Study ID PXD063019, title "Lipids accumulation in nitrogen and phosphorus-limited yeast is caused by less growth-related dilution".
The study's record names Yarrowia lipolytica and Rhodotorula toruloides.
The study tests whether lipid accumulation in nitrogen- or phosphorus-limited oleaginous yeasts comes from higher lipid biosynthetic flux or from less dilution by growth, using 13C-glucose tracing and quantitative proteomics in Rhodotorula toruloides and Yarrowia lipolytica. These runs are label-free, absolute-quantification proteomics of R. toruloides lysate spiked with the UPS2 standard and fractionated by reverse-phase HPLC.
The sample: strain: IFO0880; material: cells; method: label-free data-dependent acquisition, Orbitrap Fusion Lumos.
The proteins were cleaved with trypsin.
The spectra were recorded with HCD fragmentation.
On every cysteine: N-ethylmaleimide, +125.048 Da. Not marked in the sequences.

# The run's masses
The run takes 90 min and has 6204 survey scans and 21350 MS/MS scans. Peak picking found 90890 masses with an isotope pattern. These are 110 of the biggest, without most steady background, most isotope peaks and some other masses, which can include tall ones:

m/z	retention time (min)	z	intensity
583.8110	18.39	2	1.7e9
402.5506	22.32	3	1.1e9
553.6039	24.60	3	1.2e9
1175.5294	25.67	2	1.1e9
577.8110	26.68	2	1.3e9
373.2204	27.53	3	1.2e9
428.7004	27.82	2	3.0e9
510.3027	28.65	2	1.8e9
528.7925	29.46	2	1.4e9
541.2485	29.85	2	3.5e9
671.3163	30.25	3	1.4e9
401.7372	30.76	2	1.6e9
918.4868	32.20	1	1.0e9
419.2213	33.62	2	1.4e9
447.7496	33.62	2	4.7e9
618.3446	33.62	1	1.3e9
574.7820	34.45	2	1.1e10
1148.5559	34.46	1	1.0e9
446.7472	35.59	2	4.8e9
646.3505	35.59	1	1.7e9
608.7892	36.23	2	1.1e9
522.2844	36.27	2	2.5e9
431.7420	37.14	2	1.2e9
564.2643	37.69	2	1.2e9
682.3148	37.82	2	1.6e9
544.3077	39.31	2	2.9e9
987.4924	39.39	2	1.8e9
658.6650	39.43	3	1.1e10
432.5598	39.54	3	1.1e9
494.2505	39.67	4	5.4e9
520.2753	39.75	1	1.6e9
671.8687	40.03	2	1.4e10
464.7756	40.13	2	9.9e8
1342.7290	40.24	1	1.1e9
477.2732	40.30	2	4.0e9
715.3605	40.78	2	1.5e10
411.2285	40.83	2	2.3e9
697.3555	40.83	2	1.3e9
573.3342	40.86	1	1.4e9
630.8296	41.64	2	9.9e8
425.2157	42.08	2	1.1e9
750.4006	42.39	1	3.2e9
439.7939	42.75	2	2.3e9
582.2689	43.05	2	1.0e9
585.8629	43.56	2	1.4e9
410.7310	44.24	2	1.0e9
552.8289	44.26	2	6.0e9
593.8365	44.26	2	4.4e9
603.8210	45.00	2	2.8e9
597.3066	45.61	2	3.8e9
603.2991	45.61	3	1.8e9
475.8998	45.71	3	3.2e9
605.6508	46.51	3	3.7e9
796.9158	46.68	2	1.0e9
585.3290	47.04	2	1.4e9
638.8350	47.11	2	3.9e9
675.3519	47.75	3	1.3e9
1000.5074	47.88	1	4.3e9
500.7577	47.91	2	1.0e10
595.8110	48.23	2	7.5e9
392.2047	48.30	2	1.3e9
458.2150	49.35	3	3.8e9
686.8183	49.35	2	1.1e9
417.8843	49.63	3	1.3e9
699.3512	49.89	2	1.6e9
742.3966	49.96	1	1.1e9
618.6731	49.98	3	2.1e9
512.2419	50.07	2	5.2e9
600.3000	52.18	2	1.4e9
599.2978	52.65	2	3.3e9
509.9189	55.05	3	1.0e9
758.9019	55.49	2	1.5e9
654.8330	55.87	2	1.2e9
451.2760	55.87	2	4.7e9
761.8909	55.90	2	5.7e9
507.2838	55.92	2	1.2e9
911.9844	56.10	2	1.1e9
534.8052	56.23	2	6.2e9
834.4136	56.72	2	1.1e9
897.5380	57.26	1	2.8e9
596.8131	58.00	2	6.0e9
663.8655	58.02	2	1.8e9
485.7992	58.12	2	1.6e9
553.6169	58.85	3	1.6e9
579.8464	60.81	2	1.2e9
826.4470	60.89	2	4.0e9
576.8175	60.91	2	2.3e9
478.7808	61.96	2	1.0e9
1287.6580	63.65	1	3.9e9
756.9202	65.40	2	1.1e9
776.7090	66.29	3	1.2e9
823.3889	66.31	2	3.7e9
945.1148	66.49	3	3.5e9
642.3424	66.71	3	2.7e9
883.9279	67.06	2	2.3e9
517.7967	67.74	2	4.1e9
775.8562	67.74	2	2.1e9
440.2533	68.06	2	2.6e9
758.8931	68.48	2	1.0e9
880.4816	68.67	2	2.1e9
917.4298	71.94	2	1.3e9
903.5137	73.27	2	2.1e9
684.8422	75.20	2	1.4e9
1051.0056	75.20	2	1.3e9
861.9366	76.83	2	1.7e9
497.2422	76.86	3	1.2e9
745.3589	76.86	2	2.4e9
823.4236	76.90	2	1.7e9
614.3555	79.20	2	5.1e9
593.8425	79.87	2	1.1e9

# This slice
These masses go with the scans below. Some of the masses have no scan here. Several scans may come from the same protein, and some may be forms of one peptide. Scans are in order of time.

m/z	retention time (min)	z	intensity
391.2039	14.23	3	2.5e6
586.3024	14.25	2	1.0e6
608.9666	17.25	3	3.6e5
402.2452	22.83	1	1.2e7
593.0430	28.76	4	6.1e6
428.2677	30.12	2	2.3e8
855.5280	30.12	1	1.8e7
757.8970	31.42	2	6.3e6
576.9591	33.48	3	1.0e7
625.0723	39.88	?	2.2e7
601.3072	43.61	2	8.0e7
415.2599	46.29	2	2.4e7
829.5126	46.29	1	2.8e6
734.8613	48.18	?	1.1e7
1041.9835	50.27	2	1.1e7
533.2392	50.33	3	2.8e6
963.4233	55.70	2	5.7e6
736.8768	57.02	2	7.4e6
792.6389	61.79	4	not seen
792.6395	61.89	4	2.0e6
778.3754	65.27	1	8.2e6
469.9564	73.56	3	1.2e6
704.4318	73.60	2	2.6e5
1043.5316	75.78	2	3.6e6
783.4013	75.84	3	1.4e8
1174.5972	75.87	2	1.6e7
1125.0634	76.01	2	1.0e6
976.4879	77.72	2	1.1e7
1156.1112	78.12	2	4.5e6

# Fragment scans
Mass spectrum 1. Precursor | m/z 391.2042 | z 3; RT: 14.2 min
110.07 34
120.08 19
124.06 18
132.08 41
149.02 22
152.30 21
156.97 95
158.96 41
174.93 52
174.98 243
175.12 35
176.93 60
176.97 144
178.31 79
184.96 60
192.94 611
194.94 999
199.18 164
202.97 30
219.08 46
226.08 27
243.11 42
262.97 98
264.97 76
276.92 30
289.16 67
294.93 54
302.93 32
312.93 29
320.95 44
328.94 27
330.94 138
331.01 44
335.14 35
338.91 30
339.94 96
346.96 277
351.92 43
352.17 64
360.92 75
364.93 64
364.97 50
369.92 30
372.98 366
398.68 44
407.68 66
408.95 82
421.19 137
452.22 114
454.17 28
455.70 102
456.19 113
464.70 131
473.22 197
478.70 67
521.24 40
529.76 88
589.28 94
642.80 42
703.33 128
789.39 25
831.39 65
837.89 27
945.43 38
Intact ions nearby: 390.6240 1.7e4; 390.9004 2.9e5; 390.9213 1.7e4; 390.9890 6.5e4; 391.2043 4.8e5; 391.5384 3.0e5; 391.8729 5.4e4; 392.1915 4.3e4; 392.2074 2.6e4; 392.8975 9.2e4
Interpretation: IINQNHYNR (confident)
Peak assignments:
mz,ion
175.12,y1
289.16,y2
452.22,y3
589.28,y4
703.33,y5
352.17,y5^2
831.39,y6
945.43,y7
473.22,y7^2
529.76,y8^2
407.68,y6-NH3^2
464.70,y7-NH3^2
521.24,y8-NH3^2
199.18,a2
110.07,imm. H

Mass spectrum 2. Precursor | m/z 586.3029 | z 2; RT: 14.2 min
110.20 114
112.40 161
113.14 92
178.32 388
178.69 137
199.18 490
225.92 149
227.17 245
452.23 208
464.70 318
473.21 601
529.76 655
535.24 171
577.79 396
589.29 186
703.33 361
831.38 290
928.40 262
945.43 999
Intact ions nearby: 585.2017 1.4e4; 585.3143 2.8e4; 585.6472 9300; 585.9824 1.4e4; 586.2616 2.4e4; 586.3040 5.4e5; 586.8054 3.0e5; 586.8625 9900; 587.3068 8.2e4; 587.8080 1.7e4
The same neutral mass as scan 1, in a different charge state and at about the same time. Shared peaks include that scan's y3, y5, y6, y7, y7^2 and y8^2.
Interpretation: IINQNHYNR (fairly confident)
Peak assignments:
mz,ion
452.23,y3
703.33,y5
831.38,y6
945.43,y7
473.21,y7^2
529.76,y8^2
227.17,b2
928.40,y7-NH3
464.70,y7-NH3^2
199.18,a2
577.79,parent-NH3^2

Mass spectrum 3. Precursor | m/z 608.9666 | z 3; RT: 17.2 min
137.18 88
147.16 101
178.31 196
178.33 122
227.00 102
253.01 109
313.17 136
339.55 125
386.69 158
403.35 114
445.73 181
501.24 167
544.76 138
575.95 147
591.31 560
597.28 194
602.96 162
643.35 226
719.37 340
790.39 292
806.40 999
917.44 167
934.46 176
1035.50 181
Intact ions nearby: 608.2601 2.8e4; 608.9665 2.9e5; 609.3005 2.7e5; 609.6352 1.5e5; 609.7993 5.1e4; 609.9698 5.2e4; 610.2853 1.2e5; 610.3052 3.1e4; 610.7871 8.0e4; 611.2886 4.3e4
Interpretation: LRTQGSM(+15.99)TQSQSEISR (fairly confident)
Peak assignments:
mz,ion
591.31,y5
719.37,y6
806.40,y7
934.46,y8
1035.50,y9
643.35,b6
790.39,b7
313.17,b6-H2O^2
386.69,b7-H2O^2
501.24,b9-H2O^2
544.76,b10-H2O^2
602.96,parent-H2O^3

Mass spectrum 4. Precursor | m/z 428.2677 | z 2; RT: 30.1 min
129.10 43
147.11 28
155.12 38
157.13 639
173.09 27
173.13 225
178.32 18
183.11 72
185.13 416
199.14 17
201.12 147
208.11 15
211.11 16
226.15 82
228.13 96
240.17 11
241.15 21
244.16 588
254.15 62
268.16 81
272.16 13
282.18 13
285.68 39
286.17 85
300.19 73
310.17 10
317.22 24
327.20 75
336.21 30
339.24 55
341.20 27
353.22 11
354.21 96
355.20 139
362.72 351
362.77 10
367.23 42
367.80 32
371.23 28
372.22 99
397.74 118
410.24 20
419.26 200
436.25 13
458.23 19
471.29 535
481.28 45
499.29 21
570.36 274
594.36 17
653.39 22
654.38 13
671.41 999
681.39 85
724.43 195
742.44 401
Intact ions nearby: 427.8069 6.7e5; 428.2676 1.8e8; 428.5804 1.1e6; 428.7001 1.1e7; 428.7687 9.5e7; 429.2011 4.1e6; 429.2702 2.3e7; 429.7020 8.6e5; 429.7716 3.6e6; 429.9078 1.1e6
Interpretation: LATVVQPK (confident)
Peak assignments:
mz,ion
147.11,y1
244.16,y2
372.22,y3
471.29,y4
570.36,y5
285.68,y5^2
671.41,y6
336.21,y6^2
742.44,y7
185.13,b2
286.17,b3
129.10,y1-H2O
226.15,y2-H2O
354.21,y3-H2O
355.20,y3-NH3
653.39,y6-H2O
654.38,y6-NH3
327.20,y6-H2O^2
724.43,y7-H2O
362.72,y7-H2O^2
268.16,b3-H2O
367.23,b4-H2O
594.36,b6-H2O
157.13,a2
419.26,parent-H2O^2
173.09,internal AT
173.13,internal TV-CO
183.11,internal TV-H2O
199.14,internal VV
201.12,internal TV
228.13,internal VQ
254.15,internal ATV-H2O
272.16,internal ATV
282.18,internal TVV-H2O
300.19,internal TVV
371.23,internal ATVV

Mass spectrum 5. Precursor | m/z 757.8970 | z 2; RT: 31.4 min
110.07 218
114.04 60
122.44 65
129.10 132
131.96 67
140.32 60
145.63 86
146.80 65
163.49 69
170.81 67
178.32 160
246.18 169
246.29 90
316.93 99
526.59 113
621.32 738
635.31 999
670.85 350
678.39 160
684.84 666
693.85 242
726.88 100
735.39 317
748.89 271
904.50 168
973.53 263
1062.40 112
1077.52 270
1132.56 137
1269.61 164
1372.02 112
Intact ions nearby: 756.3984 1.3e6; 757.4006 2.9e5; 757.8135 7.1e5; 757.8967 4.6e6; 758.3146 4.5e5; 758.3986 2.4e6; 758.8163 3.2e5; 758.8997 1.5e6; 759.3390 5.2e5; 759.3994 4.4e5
Interpretation: not identified

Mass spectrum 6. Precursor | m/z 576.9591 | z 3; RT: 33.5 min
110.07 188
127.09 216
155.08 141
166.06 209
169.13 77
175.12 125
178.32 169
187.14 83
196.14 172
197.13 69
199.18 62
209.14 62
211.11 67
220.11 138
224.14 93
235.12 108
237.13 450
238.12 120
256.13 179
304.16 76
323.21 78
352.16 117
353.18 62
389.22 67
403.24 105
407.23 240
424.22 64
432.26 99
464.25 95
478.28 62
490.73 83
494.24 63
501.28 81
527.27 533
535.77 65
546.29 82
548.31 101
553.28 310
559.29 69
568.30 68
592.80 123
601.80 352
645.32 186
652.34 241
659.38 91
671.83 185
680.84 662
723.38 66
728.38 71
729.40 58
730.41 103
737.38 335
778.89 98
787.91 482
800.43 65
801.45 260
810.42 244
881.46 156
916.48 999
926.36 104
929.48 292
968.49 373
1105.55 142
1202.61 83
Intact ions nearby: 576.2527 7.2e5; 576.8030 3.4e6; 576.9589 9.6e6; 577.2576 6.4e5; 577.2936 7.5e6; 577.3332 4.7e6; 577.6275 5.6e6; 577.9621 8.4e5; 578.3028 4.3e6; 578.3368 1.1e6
Interpretation: GPTLASPHSASAGYGTVR (confident)
Peak assignments:
mz,ion
175.12,y1
432.26,y4
652.34,y6
723.38,y7
810.42,y8
881.46,y9
968.49,y10
1105.55,y11
553.28,y11^2
1202.61,y12
601.80,y12^2
645.32,y13^2
680.84,y14^2
737.38,y15^2
787.91,y16^2
155.08,b2
256.13,b3
527.27,b6
353.18,y7-H2O^2
592.80,y12-H2O^2
671.83,y14-H2O^2
728.38,y15-H2O^2
778.89,y16-H2O^2
238.12,b3-H2O
127.09,a2
235.12,internal PH
110.07,imm. H

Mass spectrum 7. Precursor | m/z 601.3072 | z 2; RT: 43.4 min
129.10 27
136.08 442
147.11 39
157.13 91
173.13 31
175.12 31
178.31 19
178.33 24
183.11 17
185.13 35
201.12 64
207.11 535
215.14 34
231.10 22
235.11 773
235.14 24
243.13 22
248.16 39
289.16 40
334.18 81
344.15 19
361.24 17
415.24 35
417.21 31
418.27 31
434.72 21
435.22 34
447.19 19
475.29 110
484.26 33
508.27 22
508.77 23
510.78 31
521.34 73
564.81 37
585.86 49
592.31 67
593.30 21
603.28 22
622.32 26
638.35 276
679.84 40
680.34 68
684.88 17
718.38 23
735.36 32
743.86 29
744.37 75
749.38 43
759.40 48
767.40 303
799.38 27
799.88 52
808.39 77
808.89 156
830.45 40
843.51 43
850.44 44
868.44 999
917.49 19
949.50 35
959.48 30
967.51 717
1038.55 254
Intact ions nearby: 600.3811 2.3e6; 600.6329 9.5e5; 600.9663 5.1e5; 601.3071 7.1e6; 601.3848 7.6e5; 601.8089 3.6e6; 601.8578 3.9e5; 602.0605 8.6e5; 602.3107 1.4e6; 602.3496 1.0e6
Interpretation: YAVTEYGGLTK (confident)
Peak assignments:
mz,ion
147.11,y1
248.16,y2
361.24,y3
418.27,y4
475.29,y5
638.35,y6
767.40,y7
868.44,y8
434.72,y8^2
967.51,y9
484.26,y9^2
1038.55,y10
235.11,b2
334.18,b3
435.22,b4
129.10,y1-H2O
749.38,y7-H2O
949.50,y9-H2O
510.78,y10-H2O^2
417.21,b4-H2O
207.11,a2
592.31,parent-H2O^2
173.13,internal VT-CO
183.11,internal VT-H2O
201.12,internal VT
215.14,internal LT
231.10,internal TE
136.08,imm. Y

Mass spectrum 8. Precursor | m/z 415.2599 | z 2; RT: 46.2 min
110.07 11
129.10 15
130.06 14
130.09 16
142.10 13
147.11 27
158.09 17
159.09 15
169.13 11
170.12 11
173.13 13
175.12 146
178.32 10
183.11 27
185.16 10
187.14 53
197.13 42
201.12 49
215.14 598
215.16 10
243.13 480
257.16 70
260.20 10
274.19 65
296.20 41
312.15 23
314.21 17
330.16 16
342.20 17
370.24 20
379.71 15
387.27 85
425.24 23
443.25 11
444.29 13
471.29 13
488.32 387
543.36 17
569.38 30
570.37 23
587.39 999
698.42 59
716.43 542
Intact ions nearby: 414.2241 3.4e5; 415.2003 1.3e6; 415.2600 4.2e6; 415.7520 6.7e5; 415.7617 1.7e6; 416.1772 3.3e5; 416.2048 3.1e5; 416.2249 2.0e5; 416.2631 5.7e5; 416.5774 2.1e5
Interpretation: IEVTIVR (confident)
Peak assignments:
mz,ion
175.12,y1
274.19,y2
387.27,y3
488.32,y4
587.39,y5
716.43,y6
243.13,b2
342.20,b3
443.25,b4
158.09,y1-NH3
257.16,y2-NH3
370.24,y3-NH3
471.29,y4-NH3
569.38,y5-H2O
698.42,y6-H2O
425.24,b4-H2O
215.14,a2
314.21,a3
173.13,internal VT-CO
183.11,internal VT-H2O
201.12,internal VT
312.15,internal EVT-H2O
330.16,internal EVT

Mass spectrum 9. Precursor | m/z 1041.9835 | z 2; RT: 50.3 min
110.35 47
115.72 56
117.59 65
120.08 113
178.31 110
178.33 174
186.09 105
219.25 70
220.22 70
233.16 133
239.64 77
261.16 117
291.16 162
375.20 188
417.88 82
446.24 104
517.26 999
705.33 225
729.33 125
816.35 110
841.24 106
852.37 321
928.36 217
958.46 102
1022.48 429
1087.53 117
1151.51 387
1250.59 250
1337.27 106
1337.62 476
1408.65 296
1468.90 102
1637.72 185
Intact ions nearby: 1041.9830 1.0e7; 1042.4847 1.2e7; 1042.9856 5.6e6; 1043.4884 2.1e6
Interpretation: FINANDASVEGIM(+15.99)STPESGK (confident)
Peak assignments:
mz,ion
291.16,y3
517.26,y5
705.33,y7
852.37,y8
1022.48,y10
1151.51,y11
1250.59,y12
1337.62,y13
1408.65,y14
1637.72,y16
261.16,b2
375.20,b3
446.24,b4
1087.53,y11-CH4SO
729.33,b7-NH3
816.35,b8-NH3
233.16,a2
186.09,internal NA
120.08,imm. F

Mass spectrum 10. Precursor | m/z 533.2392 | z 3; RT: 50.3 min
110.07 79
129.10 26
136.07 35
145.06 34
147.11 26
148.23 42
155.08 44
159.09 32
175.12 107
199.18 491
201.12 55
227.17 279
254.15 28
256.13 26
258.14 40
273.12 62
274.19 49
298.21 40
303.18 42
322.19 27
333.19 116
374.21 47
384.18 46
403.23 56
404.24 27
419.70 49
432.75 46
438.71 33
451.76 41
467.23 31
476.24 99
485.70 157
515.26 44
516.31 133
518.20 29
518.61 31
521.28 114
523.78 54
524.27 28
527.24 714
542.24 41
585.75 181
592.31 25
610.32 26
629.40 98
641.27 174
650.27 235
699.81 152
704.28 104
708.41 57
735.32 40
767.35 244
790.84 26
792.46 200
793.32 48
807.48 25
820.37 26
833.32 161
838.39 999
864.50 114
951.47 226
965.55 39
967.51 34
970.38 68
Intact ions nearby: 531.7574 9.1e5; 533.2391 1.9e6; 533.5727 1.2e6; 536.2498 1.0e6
Interpretation: QAVESLHEWCDR (confident)
Peak assignments:
mz,ion
175.12,y1
518.20,y3
704.28,y4
833.32,y5
970.38,y6
485.70,y6^2
542.24,y7^2
585.75,y8^2
650.27,y9^2
699.81,y10^2
735.32,y11^2
273.12,y2-NH3
641.27,y9-H2O^2
610.32,b6-H2O
438.71,b8-H2O^2
527.24,parent-H2O^3
467.23,internal ESLH
110.07,imm. H
159.09,imm. W

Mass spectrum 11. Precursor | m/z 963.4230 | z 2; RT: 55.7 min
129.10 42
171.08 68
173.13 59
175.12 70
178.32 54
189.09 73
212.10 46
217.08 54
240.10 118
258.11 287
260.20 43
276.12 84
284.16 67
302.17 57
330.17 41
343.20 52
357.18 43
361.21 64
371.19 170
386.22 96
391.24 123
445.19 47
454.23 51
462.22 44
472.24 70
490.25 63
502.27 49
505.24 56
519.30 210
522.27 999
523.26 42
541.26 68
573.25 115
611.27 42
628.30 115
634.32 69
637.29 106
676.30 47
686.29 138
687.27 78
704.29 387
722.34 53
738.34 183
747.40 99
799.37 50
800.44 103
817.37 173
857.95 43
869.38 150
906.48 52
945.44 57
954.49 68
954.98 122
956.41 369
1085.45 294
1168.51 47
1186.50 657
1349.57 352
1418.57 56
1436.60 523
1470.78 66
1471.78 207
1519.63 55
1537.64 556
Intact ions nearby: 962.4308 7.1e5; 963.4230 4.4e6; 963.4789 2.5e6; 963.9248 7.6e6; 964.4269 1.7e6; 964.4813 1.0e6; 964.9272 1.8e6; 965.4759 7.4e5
Interpretation: STSITSYTESMTDPSYR (confident)
Peak assignments:
mz,ion
175.12,y1
522.27,y4
637.29,y5
738.34,y6
869.38,y7
956.41,y8
1085.45,y9
1186.50,y10
1349.57,y11
1436.60,y12
1537.64,y13
189.09,b2
276.12,b3
490.25,b5
505.24,y4-NH3
1519.63,y13-H2O
171.08,b2-H2O
258.11,b3-H2O
371.19,b4-H2O
472.24,b5-H2O
722.34,b7-H2O
217.08,internal ES
284.16,internal TSI-H2O
302.17,internal TSI

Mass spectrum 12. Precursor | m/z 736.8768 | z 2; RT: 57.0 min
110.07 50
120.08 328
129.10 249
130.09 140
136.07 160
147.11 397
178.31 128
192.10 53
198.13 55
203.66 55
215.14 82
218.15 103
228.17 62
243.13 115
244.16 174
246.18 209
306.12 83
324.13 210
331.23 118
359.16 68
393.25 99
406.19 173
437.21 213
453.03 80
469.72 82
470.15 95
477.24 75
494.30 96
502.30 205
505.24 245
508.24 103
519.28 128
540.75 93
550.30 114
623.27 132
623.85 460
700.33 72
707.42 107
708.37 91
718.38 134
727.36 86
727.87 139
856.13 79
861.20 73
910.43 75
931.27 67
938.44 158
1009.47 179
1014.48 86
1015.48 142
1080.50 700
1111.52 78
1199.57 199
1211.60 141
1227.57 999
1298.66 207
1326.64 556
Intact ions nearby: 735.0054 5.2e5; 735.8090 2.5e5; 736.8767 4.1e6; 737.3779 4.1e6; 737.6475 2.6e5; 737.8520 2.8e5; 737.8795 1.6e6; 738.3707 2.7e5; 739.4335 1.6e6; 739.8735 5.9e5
Interpretation: (-17.03)-QDQDVNRVAAFVK (confident)
Peak assignments:
mz,ion
147.11,y1
246.18,y2
393.25,y3
502.30,y9^2
623.85,y11^2
470.15,b4
938.44,b8
469.72,b8^2
1009.47,b9
505.24,b9^2
1080.50,b10
540.75,b10^2
1227.57,b11
1326.64,b12
129.10,y1-H2O
130.09,y1-NH3
228.17,y2-H2O
910.43,a8
1199.57,a11
727.87,parent-H2O^2
120.08,imm. F

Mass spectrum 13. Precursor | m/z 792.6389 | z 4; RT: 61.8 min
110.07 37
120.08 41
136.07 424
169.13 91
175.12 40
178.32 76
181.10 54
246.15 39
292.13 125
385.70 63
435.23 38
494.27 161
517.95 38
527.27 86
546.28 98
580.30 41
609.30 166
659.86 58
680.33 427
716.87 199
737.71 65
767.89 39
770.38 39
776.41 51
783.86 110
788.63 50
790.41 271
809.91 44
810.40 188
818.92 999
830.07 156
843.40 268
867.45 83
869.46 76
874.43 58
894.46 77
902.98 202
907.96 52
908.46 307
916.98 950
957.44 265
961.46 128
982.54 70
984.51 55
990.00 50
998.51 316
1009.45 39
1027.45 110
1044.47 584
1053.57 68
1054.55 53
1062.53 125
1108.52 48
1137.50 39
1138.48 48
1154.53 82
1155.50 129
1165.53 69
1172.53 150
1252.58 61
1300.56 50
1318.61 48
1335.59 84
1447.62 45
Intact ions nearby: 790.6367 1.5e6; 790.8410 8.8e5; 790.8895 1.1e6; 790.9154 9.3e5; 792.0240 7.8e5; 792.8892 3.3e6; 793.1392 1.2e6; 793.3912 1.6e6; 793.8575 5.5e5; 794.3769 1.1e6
Interpretation: QRGSGVNAVLAHQNFGPVYQSNYADTFAR (confident)
Peak assignments:
mz,ion
175.12,y1
246.15,y2
494.27,y4
609.30,y5
680.33,y6
843.40,y7
957.44,y8
1044.47,y9
1172.53,y10
1335.59,y11
770.38,b8
385.70,b8^2
869.46,b9
435.23,b9^2
982.54,b10
1053.57,b11
659.86,b13^2
716.87,b14^2
790.41,b15^2
527.27,b15^3
818.92,b16^2
546.28,b16^3
867.45,b17^2
916.98,b18^2
998.51,b19^2
1062.53,b20^2
737.71,b21^3
830.07,b23^3
1027.45,y9-NH3
1155.50,y10-NH3
809.91,b16-H2O^2
810.40,b16-NH3^2
908.46,b18-NH3^2
990.00,b19-NH3^2
292.13,internal YQ
110.07,imm. H
120.08,imm. F
136.07,imm. Y

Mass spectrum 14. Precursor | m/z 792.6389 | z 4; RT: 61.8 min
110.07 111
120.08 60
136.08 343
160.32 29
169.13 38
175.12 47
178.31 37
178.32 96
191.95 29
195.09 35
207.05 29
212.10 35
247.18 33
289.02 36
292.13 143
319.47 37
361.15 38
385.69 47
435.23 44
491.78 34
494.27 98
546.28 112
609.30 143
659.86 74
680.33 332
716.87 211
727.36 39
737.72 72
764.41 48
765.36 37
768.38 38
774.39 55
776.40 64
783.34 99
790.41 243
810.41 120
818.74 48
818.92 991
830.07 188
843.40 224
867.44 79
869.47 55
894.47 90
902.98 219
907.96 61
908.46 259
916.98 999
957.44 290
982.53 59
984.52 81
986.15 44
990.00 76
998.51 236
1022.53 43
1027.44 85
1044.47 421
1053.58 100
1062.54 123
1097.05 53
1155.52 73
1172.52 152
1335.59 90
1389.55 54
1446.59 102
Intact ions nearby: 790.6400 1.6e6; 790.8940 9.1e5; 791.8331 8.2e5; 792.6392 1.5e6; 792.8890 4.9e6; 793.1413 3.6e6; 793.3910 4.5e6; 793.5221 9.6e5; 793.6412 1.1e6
The same precursor as scan 13 and at about the same time. Recurring here: that scan's y4, y5, y6, y7, y8, y9, y10 and y11.
Interpretation: QRGSGVNAVLAHQNFGPVYQSNYADTFAR (confident)
Peak assignments:
mz,ion
175.12,y1
494.27,y4
609.30,y5
680.33,y6
843.40,y7
957.44,y8
1044.47,y9
1172.52,y10
1335.59,y11
385.69,b8^2
869.47,b9
435.23,b9^2
982.53,b10
491.78,b10^2
1053.58,b11
659.86,b13^2
716.87,b14^2
790.41,b15^2
818.92,b16^2
546.28,b16^3
867.44,b17^2
916.98,b18^2
998.51,b19^2
1062.54,b20^2
737.72,b21^3
830.07,b23^3
1027.44,y9-NH3
1155.52,y10-NH3
810.41,b16-NH3^2
907.96,b18-H2O^2
908.46,b18-NH3^2
990.00,b19-NH3^2
1097.05,b21-H2O^2
292.13,internal YQ
110.07,imm. H
120.08,imm. F
136.08,imm. Y

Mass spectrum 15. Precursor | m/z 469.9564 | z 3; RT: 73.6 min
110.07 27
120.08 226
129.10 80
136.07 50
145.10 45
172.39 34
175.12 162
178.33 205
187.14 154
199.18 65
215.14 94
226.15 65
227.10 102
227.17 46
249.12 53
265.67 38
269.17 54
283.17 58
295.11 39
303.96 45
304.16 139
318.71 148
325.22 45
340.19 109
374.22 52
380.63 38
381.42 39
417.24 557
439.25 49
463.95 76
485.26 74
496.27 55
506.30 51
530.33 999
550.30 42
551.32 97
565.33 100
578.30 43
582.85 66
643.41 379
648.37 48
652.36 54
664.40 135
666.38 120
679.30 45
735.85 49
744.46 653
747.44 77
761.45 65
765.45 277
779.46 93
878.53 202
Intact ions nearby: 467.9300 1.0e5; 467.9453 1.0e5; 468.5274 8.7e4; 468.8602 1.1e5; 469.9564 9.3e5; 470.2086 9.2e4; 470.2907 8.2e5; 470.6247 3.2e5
Interpretation: PKPELVTILLER (confident)
Peak assignments:
mz,ion
175.12,y1
304.16,y2
417.24,y3
530.33,y4
265.67,y4^2
643.41,y5
744.46,y6
226.15,b2
565.33,b5
283.17,b5^2
664.40,b6
765.45,b7
878.53,b8
582.85,y10-H2O^2
747.44,b7-H2O
374.22,b7-H2O^2
463.95,parent-H2O^3
187.14,internal TI-CO
199.18,internal IL-CO
215.14,internal TI
227.10,internal PE
227.17,internal IL
340.19,internal PEL
439.25,internal PELV

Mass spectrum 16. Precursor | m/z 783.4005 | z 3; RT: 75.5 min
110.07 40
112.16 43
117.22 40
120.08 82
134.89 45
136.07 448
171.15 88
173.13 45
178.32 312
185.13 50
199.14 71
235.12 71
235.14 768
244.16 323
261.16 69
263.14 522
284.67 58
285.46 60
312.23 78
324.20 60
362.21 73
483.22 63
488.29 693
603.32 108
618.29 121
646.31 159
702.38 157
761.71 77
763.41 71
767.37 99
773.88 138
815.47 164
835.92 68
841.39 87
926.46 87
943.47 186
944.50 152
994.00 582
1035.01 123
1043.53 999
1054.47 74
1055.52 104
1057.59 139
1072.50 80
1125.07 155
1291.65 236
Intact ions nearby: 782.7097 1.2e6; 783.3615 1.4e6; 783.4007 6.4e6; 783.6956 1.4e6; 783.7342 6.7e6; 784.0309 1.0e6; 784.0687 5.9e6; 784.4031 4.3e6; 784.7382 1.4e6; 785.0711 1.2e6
Interpretation: VYVTSQNHQYALELVDPFPK (confident)
Peak assignments:
mz,ion
244.16,y2
488.29,y4
603.32,y5
702.38,y6
815.47,y7
944.50,y8
1057.59,y9
835.92,y14^2
943.47,y16^2
994.00,y17^2
1043.53,y18^2
1125.07,y19^2
263.14,b2
362.21,b3
646.31,b11^2
767.37,b13^2
1035.01,y18-NH3^2
235.14,a2
185.13,internal AL
110.07,imm. H
120.08,imm. F
136.07,imm. Y

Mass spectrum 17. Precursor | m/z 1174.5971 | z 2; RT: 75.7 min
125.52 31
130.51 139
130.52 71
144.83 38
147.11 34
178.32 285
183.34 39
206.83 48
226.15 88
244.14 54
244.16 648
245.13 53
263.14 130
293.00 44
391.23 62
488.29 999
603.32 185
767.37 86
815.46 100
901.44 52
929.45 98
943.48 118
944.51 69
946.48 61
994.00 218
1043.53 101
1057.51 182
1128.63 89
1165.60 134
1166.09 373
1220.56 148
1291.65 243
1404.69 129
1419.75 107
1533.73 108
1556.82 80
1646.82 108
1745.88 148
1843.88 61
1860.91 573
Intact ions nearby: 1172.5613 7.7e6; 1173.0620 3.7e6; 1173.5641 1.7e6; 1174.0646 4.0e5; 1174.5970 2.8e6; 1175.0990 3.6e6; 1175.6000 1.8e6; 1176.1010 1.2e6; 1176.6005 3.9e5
Same neutral mass as scan 16, in a different charge state and at about the same time. The peaks in common include scan 16's y2, y4, y5, y7, y8, y16^2, y17^2 and y18^2.
Interpretation: VYVTSQNHQYALELVDPFPK (confident)
Peak assignments:
mz,ion
147.11,y1
244.16,y2
391.23,y3
488.29,y4
603.32,y5
815.46,y7
944.51,y8
1128.63,y10
1419.75,y12
1556.82,y13
943.48,y16^2
994.00,y17^2
1043.53,y18^2
263.14,b2
929.45,b8
1057.51,b9
1220.56,b10
1404.69,b12
1533.73,b13
767.37,b13^2
1646.82,b14
1745.88,b15
1860.91,b16
226.15,y2-H2O
245.13,b2-H2O
1843.88,b16-NH3
1165.60,parent-H2O^2
1166.09,parent-NH3^2

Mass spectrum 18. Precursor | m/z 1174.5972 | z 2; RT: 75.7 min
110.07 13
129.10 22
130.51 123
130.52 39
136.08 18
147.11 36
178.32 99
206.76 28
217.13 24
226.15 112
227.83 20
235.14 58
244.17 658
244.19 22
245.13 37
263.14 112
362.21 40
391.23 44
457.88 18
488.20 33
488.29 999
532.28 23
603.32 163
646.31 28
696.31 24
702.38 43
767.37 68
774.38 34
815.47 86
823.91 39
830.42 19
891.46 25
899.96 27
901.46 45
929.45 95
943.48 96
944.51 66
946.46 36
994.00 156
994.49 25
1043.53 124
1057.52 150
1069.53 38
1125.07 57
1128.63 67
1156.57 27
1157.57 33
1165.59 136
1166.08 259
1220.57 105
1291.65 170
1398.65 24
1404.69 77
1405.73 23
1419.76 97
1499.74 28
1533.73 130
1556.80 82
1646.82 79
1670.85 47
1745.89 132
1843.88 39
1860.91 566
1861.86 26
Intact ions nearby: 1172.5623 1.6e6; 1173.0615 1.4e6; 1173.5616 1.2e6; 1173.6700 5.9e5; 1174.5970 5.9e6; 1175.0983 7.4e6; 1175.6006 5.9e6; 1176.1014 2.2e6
The same neutral mass as scan 16, at another charge and at about the same time. Recurring here: that scan's y5, y6, y7, y8, y16^2, y17^2, y18^2 and y19^2.
Interpretation: VYVTSQNHQYALELVDPFPK (confident)
Peak assignments:
mz,ion
147.11,y1
244.17,y2
391.23,y3
488.29,y4
603.32,y5
702.38,y6
815.47,y7
944.51,y8
1128.63,y10
1419.76,y12
1556.80,y13
1670.85,y14
899.96,y15^2
943.48,y16^2
994.00,y17^2
1043.53,y18^2
1125.07,y19^2
263.14,b2
362.21,b3
929.45,b8
1220.57,b10
646.31,b11^2
1404.69,b12
1533.73,b13
767.37,b13^2
1646.82,b14
823.91,b14^2
1745.89,b15
1860.91,b16
129.10,y1-H2O
226.15,y2-H2O
245.13,b2-H2O
532.28,b5-H2O
774.38,b7-H2O
1843.88,b16-NH3
235.14,a2
901.46,a8
1165.59,parent-H2O^2
1166.08,parent-NH3^2
110.07,imm. H
136.08,imm. Y

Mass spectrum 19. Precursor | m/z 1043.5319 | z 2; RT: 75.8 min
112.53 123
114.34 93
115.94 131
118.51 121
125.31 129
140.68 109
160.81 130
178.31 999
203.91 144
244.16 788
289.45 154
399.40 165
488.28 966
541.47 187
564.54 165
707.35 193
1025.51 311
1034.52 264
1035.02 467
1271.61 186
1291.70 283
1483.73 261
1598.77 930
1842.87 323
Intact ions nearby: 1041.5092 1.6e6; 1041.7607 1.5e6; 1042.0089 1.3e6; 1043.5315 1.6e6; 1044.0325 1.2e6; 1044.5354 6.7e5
Relative to scan 17, the neutral mass is about 262.13 Da lighter. The peaks in common include scan 17's y2 and y4. Moved by the same mass: scan 17's b13 to 1271.61 (b11 here), b15 to 1483.73 (b13 here), b16 to 1598.77 (b14 here).
Interpretation: VTSQNHQYALELVDPFPK (fairly confident)
Peak assignments:
mz,ion
244.16,y2
488.28,y4
1291.70,y11
1271.61,b11
1483.73,b13
1598.77,b14
1842.87,b16
1034.52,parent-H2O^2
1035.02,parent-NH3^2

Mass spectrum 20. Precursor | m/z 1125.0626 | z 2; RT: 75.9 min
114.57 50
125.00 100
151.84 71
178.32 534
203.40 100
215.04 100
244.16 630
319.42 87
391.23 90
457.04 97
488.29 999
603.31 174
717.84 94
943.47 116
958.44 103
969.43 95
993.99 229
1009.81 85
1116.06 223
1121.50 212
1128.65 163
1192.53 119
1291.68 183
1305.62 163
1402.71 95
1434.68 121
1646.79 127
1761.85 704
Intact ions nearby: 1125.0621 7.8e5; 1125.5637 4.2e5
Compared with scan 17, the neutral mass is about 99.07 Da lighter. Shared peaks include that scan's y2, y3, y4, y5, y10, y16^2 and y17^2. Moved by the same mass, divided by the ion's charge: that scan's b9 to 958.44 (b8 here), b10 to 1121.50 (b9 here), b12 to 1305.62 (b11 here), b13 to 1434.68 (b12 here), b13^2 to 717.84 (b12^2 here).
Interpretation: YVTSQNHQYALELVDPFPK (confident)
Peak assignments:
mz,ion
244.16,y2
391.23,y3
488.29,y4
603.31,y5
1128.65,y10
1291.68,y11
943.47,y16^2
993.99,y17^2
958.44,b8
1121.50,b9
1192.53,b10
1305.62,b11
1434.68,b12
717.84,b12^2
1646.79,b14
1761.85,b15
1402.71,y12-NH3
1116.06,parent-H2O^2

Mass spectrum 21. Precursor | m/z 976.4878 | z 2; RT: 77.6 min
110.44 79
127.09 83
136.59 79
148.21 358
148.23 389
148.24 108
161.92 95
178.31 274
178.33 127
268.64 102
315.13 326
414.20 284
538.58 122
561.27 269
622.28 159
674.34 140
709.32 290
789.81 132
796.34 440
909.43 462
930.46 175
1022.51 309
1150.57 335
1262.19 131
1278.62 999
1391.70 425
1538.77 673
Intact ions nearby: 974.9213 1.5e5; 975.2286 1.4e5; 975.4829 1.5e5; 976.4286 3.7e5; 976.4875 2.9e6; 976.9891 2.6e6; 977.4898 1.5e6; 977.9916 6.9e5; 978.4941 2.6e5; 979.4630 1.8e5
Interpretation: ADQVFIQQILSSGTSSDR (confident)
Peak assignments:
mz,ion
622.28,y6
709.32,y7
796.34,y8
909.43,y9
1022.51,y10
1150.57,y11
1278.62,y12
1391.70,y13
1538.77,y14
315.13,b3
414.20,b4
561.27,b5
674.34,b6
930.46,b8

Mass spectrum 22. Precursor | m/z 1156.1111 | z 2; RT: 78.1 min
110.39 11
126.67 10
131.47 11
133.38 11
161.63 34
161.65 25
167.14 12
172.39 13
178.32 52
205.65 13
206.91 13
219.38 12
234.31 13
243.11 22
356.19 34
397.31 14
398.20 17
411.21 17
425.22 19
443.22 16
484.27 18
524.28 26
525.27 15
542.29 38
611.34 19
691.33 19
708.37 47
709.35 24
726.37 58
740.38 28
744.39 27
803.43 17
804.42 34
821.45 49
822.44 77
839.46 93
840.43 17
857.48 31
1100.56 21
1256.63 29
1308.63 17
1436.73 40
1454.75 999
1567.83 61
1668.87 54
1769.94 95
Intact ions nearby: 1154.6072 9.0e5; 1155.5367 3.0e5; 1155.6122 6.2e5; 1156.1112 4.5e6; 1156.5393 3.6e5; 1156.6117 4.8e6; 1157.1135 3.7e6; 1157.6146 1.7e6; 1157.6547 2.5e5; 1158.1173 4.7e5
Interpretation: LNQSVTTIPTVGFNVETVTYK (confident)
Peak assignments:
mz,ion
611.34,y5
740.38,y6
839.46,y7
1100.56,y9
1454.75,y13
1567.83,y14
1668.87,y15
1769.94,y16
356.19,b3
443.22,b4
542.29,b5
744.39,b7
857.48,b8
821.45,y7-H2O
822.44,y7-NH3
1436.73,y13-H2O
425.22,b4-H2O
524.28,b5-H2O
525.27,b5-NH3
726.37,b7-H2O
840.43,b8-NH3
243.11,internal NQ

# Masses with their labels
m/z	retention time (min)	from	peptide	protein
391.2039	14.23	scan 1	IINQNHYNR	Aldehyde dehydrogenase (A0A061BG46)
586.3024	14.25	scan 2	IINQNHYNR	Aldehyde dehydrogenase (A0A061BG46)
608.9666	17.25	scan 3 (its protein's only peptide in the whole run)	LRTQGSM(+15.99)TQSQSEISR	histone acetyltransferase (A0A061AX49) (rests on one peptide)
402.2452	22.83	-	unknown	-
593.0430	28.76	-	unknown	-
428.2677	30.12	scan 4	LATVVQPK	Carbamoyl phosphate synthase arginine-specific small chain (A0A0K3C8U1)
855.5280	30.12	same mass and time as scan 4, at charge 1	LATVVQPK	Carbamoyl phosphate synthase arginine-specific small chain (A0A0K3C8U1)
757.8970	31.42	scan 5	unknown	-
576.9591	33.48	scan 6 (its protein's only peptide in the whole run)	GPTLASPHSASAGYGTVR	Vacuolar protein 14 C-terminal Fig4p binding-domain containing protein (A0A2T0AA41) (rests on one peptide)
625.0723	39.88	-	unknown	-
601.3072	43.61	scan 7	YAVTEYGGLTK	CBF/Mak21 family-domain containing protein (A0A2T0AGQ8)
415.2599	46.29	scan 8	IEVTIVR	Aldehyde dehydrogenase (A0A061BG46)
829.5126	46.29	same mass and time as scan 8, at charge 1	IEVTIVR	Aldehyde dehydrogenase (A0A061BG46)
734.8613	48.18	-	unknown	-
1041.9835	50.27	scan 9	FINANDASVEGIM(+15.99)STPESGK	Carbamoyl phosphate synthase arginine-specific small chain (A0A0K3C8U1)
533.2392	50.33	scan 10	QAVESLHEWCDR	Carbamoyl phosphate synthase arginine-specific small chain (A0A0K3C8U1)
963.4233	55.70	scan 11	STSITSYTESMTDPSYR	Carbamoyl phosphate synthase arginine-specific small chain (A0A0K3C8U1)
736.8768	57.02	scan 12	(-17.03)-QDQDVNRVAAFVK	CBF/Mak21 family-domain containing protein (A0A2T0AGQ8)
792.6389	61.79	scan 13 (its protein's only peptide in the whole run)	QRGSGVNAVLAHQNFGPVYQSNYADTFAR	XPG I-region protein (A0A511K6U0) (rests on one peptide)
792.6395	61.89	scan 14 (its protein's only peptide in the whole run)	QRGSGVNAVLAHQNFGPVYQSNYADTFAR	XPG I-region protein (A0A511K6U0) (rests on one peptide)
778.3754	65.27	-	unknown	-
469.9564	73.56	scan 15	PKPELVTILLER	CBF/Mak21 family-domain containing protein (A0A2T0AGQ8)
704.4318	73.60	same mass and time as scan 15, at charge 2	PKPELVTILLER	CBF/Mak21 family-domain containing protein (A0A2T0AGQ8)
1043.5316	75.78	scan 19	VTSQNHQYALELVDPFPK	Carbamoyl phosphate synthase arginine-specific small chain (A0A0K3C8U1)
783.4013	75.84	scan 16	VYVTSQNHQYALELVDPFPK	Carbamoyl phosphate synthase arginine-specific small chain (A0A0K3C8U1)
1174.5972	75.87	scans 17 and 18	VYVTSQNHQYALELVDPFPK	Carbamoyl phosphate synthase arginine-specific small chain (A0A0K3C8U1)
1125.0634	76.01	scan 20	YVTSQNHQYALELVDPFPK	Carbamoyl phosphate synthase arginine-specific small chain (A0A0K3C8U1)
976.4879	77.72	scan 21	ADQVFIQQILSSGTSSDR	CBF/Mak21 family-domain containing protein (A0A2T0AGQ8)
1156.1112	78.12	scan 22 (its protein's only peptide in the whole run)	LNQSVTTIPTVGFNVETVTYK	ADP-ribosylation factor 6 (A0A061B5G3) (rests on one peptide)

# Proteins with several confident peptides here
- Scans 1, 2 and 8: 2 peptides of Aldehyde dehydrogenase (FGENESH: predicted gene_9.37, A0A061BG46). These scans cover residues 305-313 and 338-344 of its 504 residues.
- Scans 4, 9, 10, 11, 16, 17, 18, 19 and 20: 7 peptides of Carbamoyl phosphate synthase arginine-specific small chain (FGENESH: predicted gene_3.481, A0A0K3C8U1). These scans cover residues 21-28, 67-83, 140-151, 339-358 and 364-383 of its 441 residues.
- Scans 7, 12, 15 and 21: 4 peptides of CBF/Mak21 family-domain containing protein (AAT19DRAFT_12600, A0A2T0AGQ8). These scans cover residues 232-243, 278-295, 377-387 and 728-740 of its 1161 residues.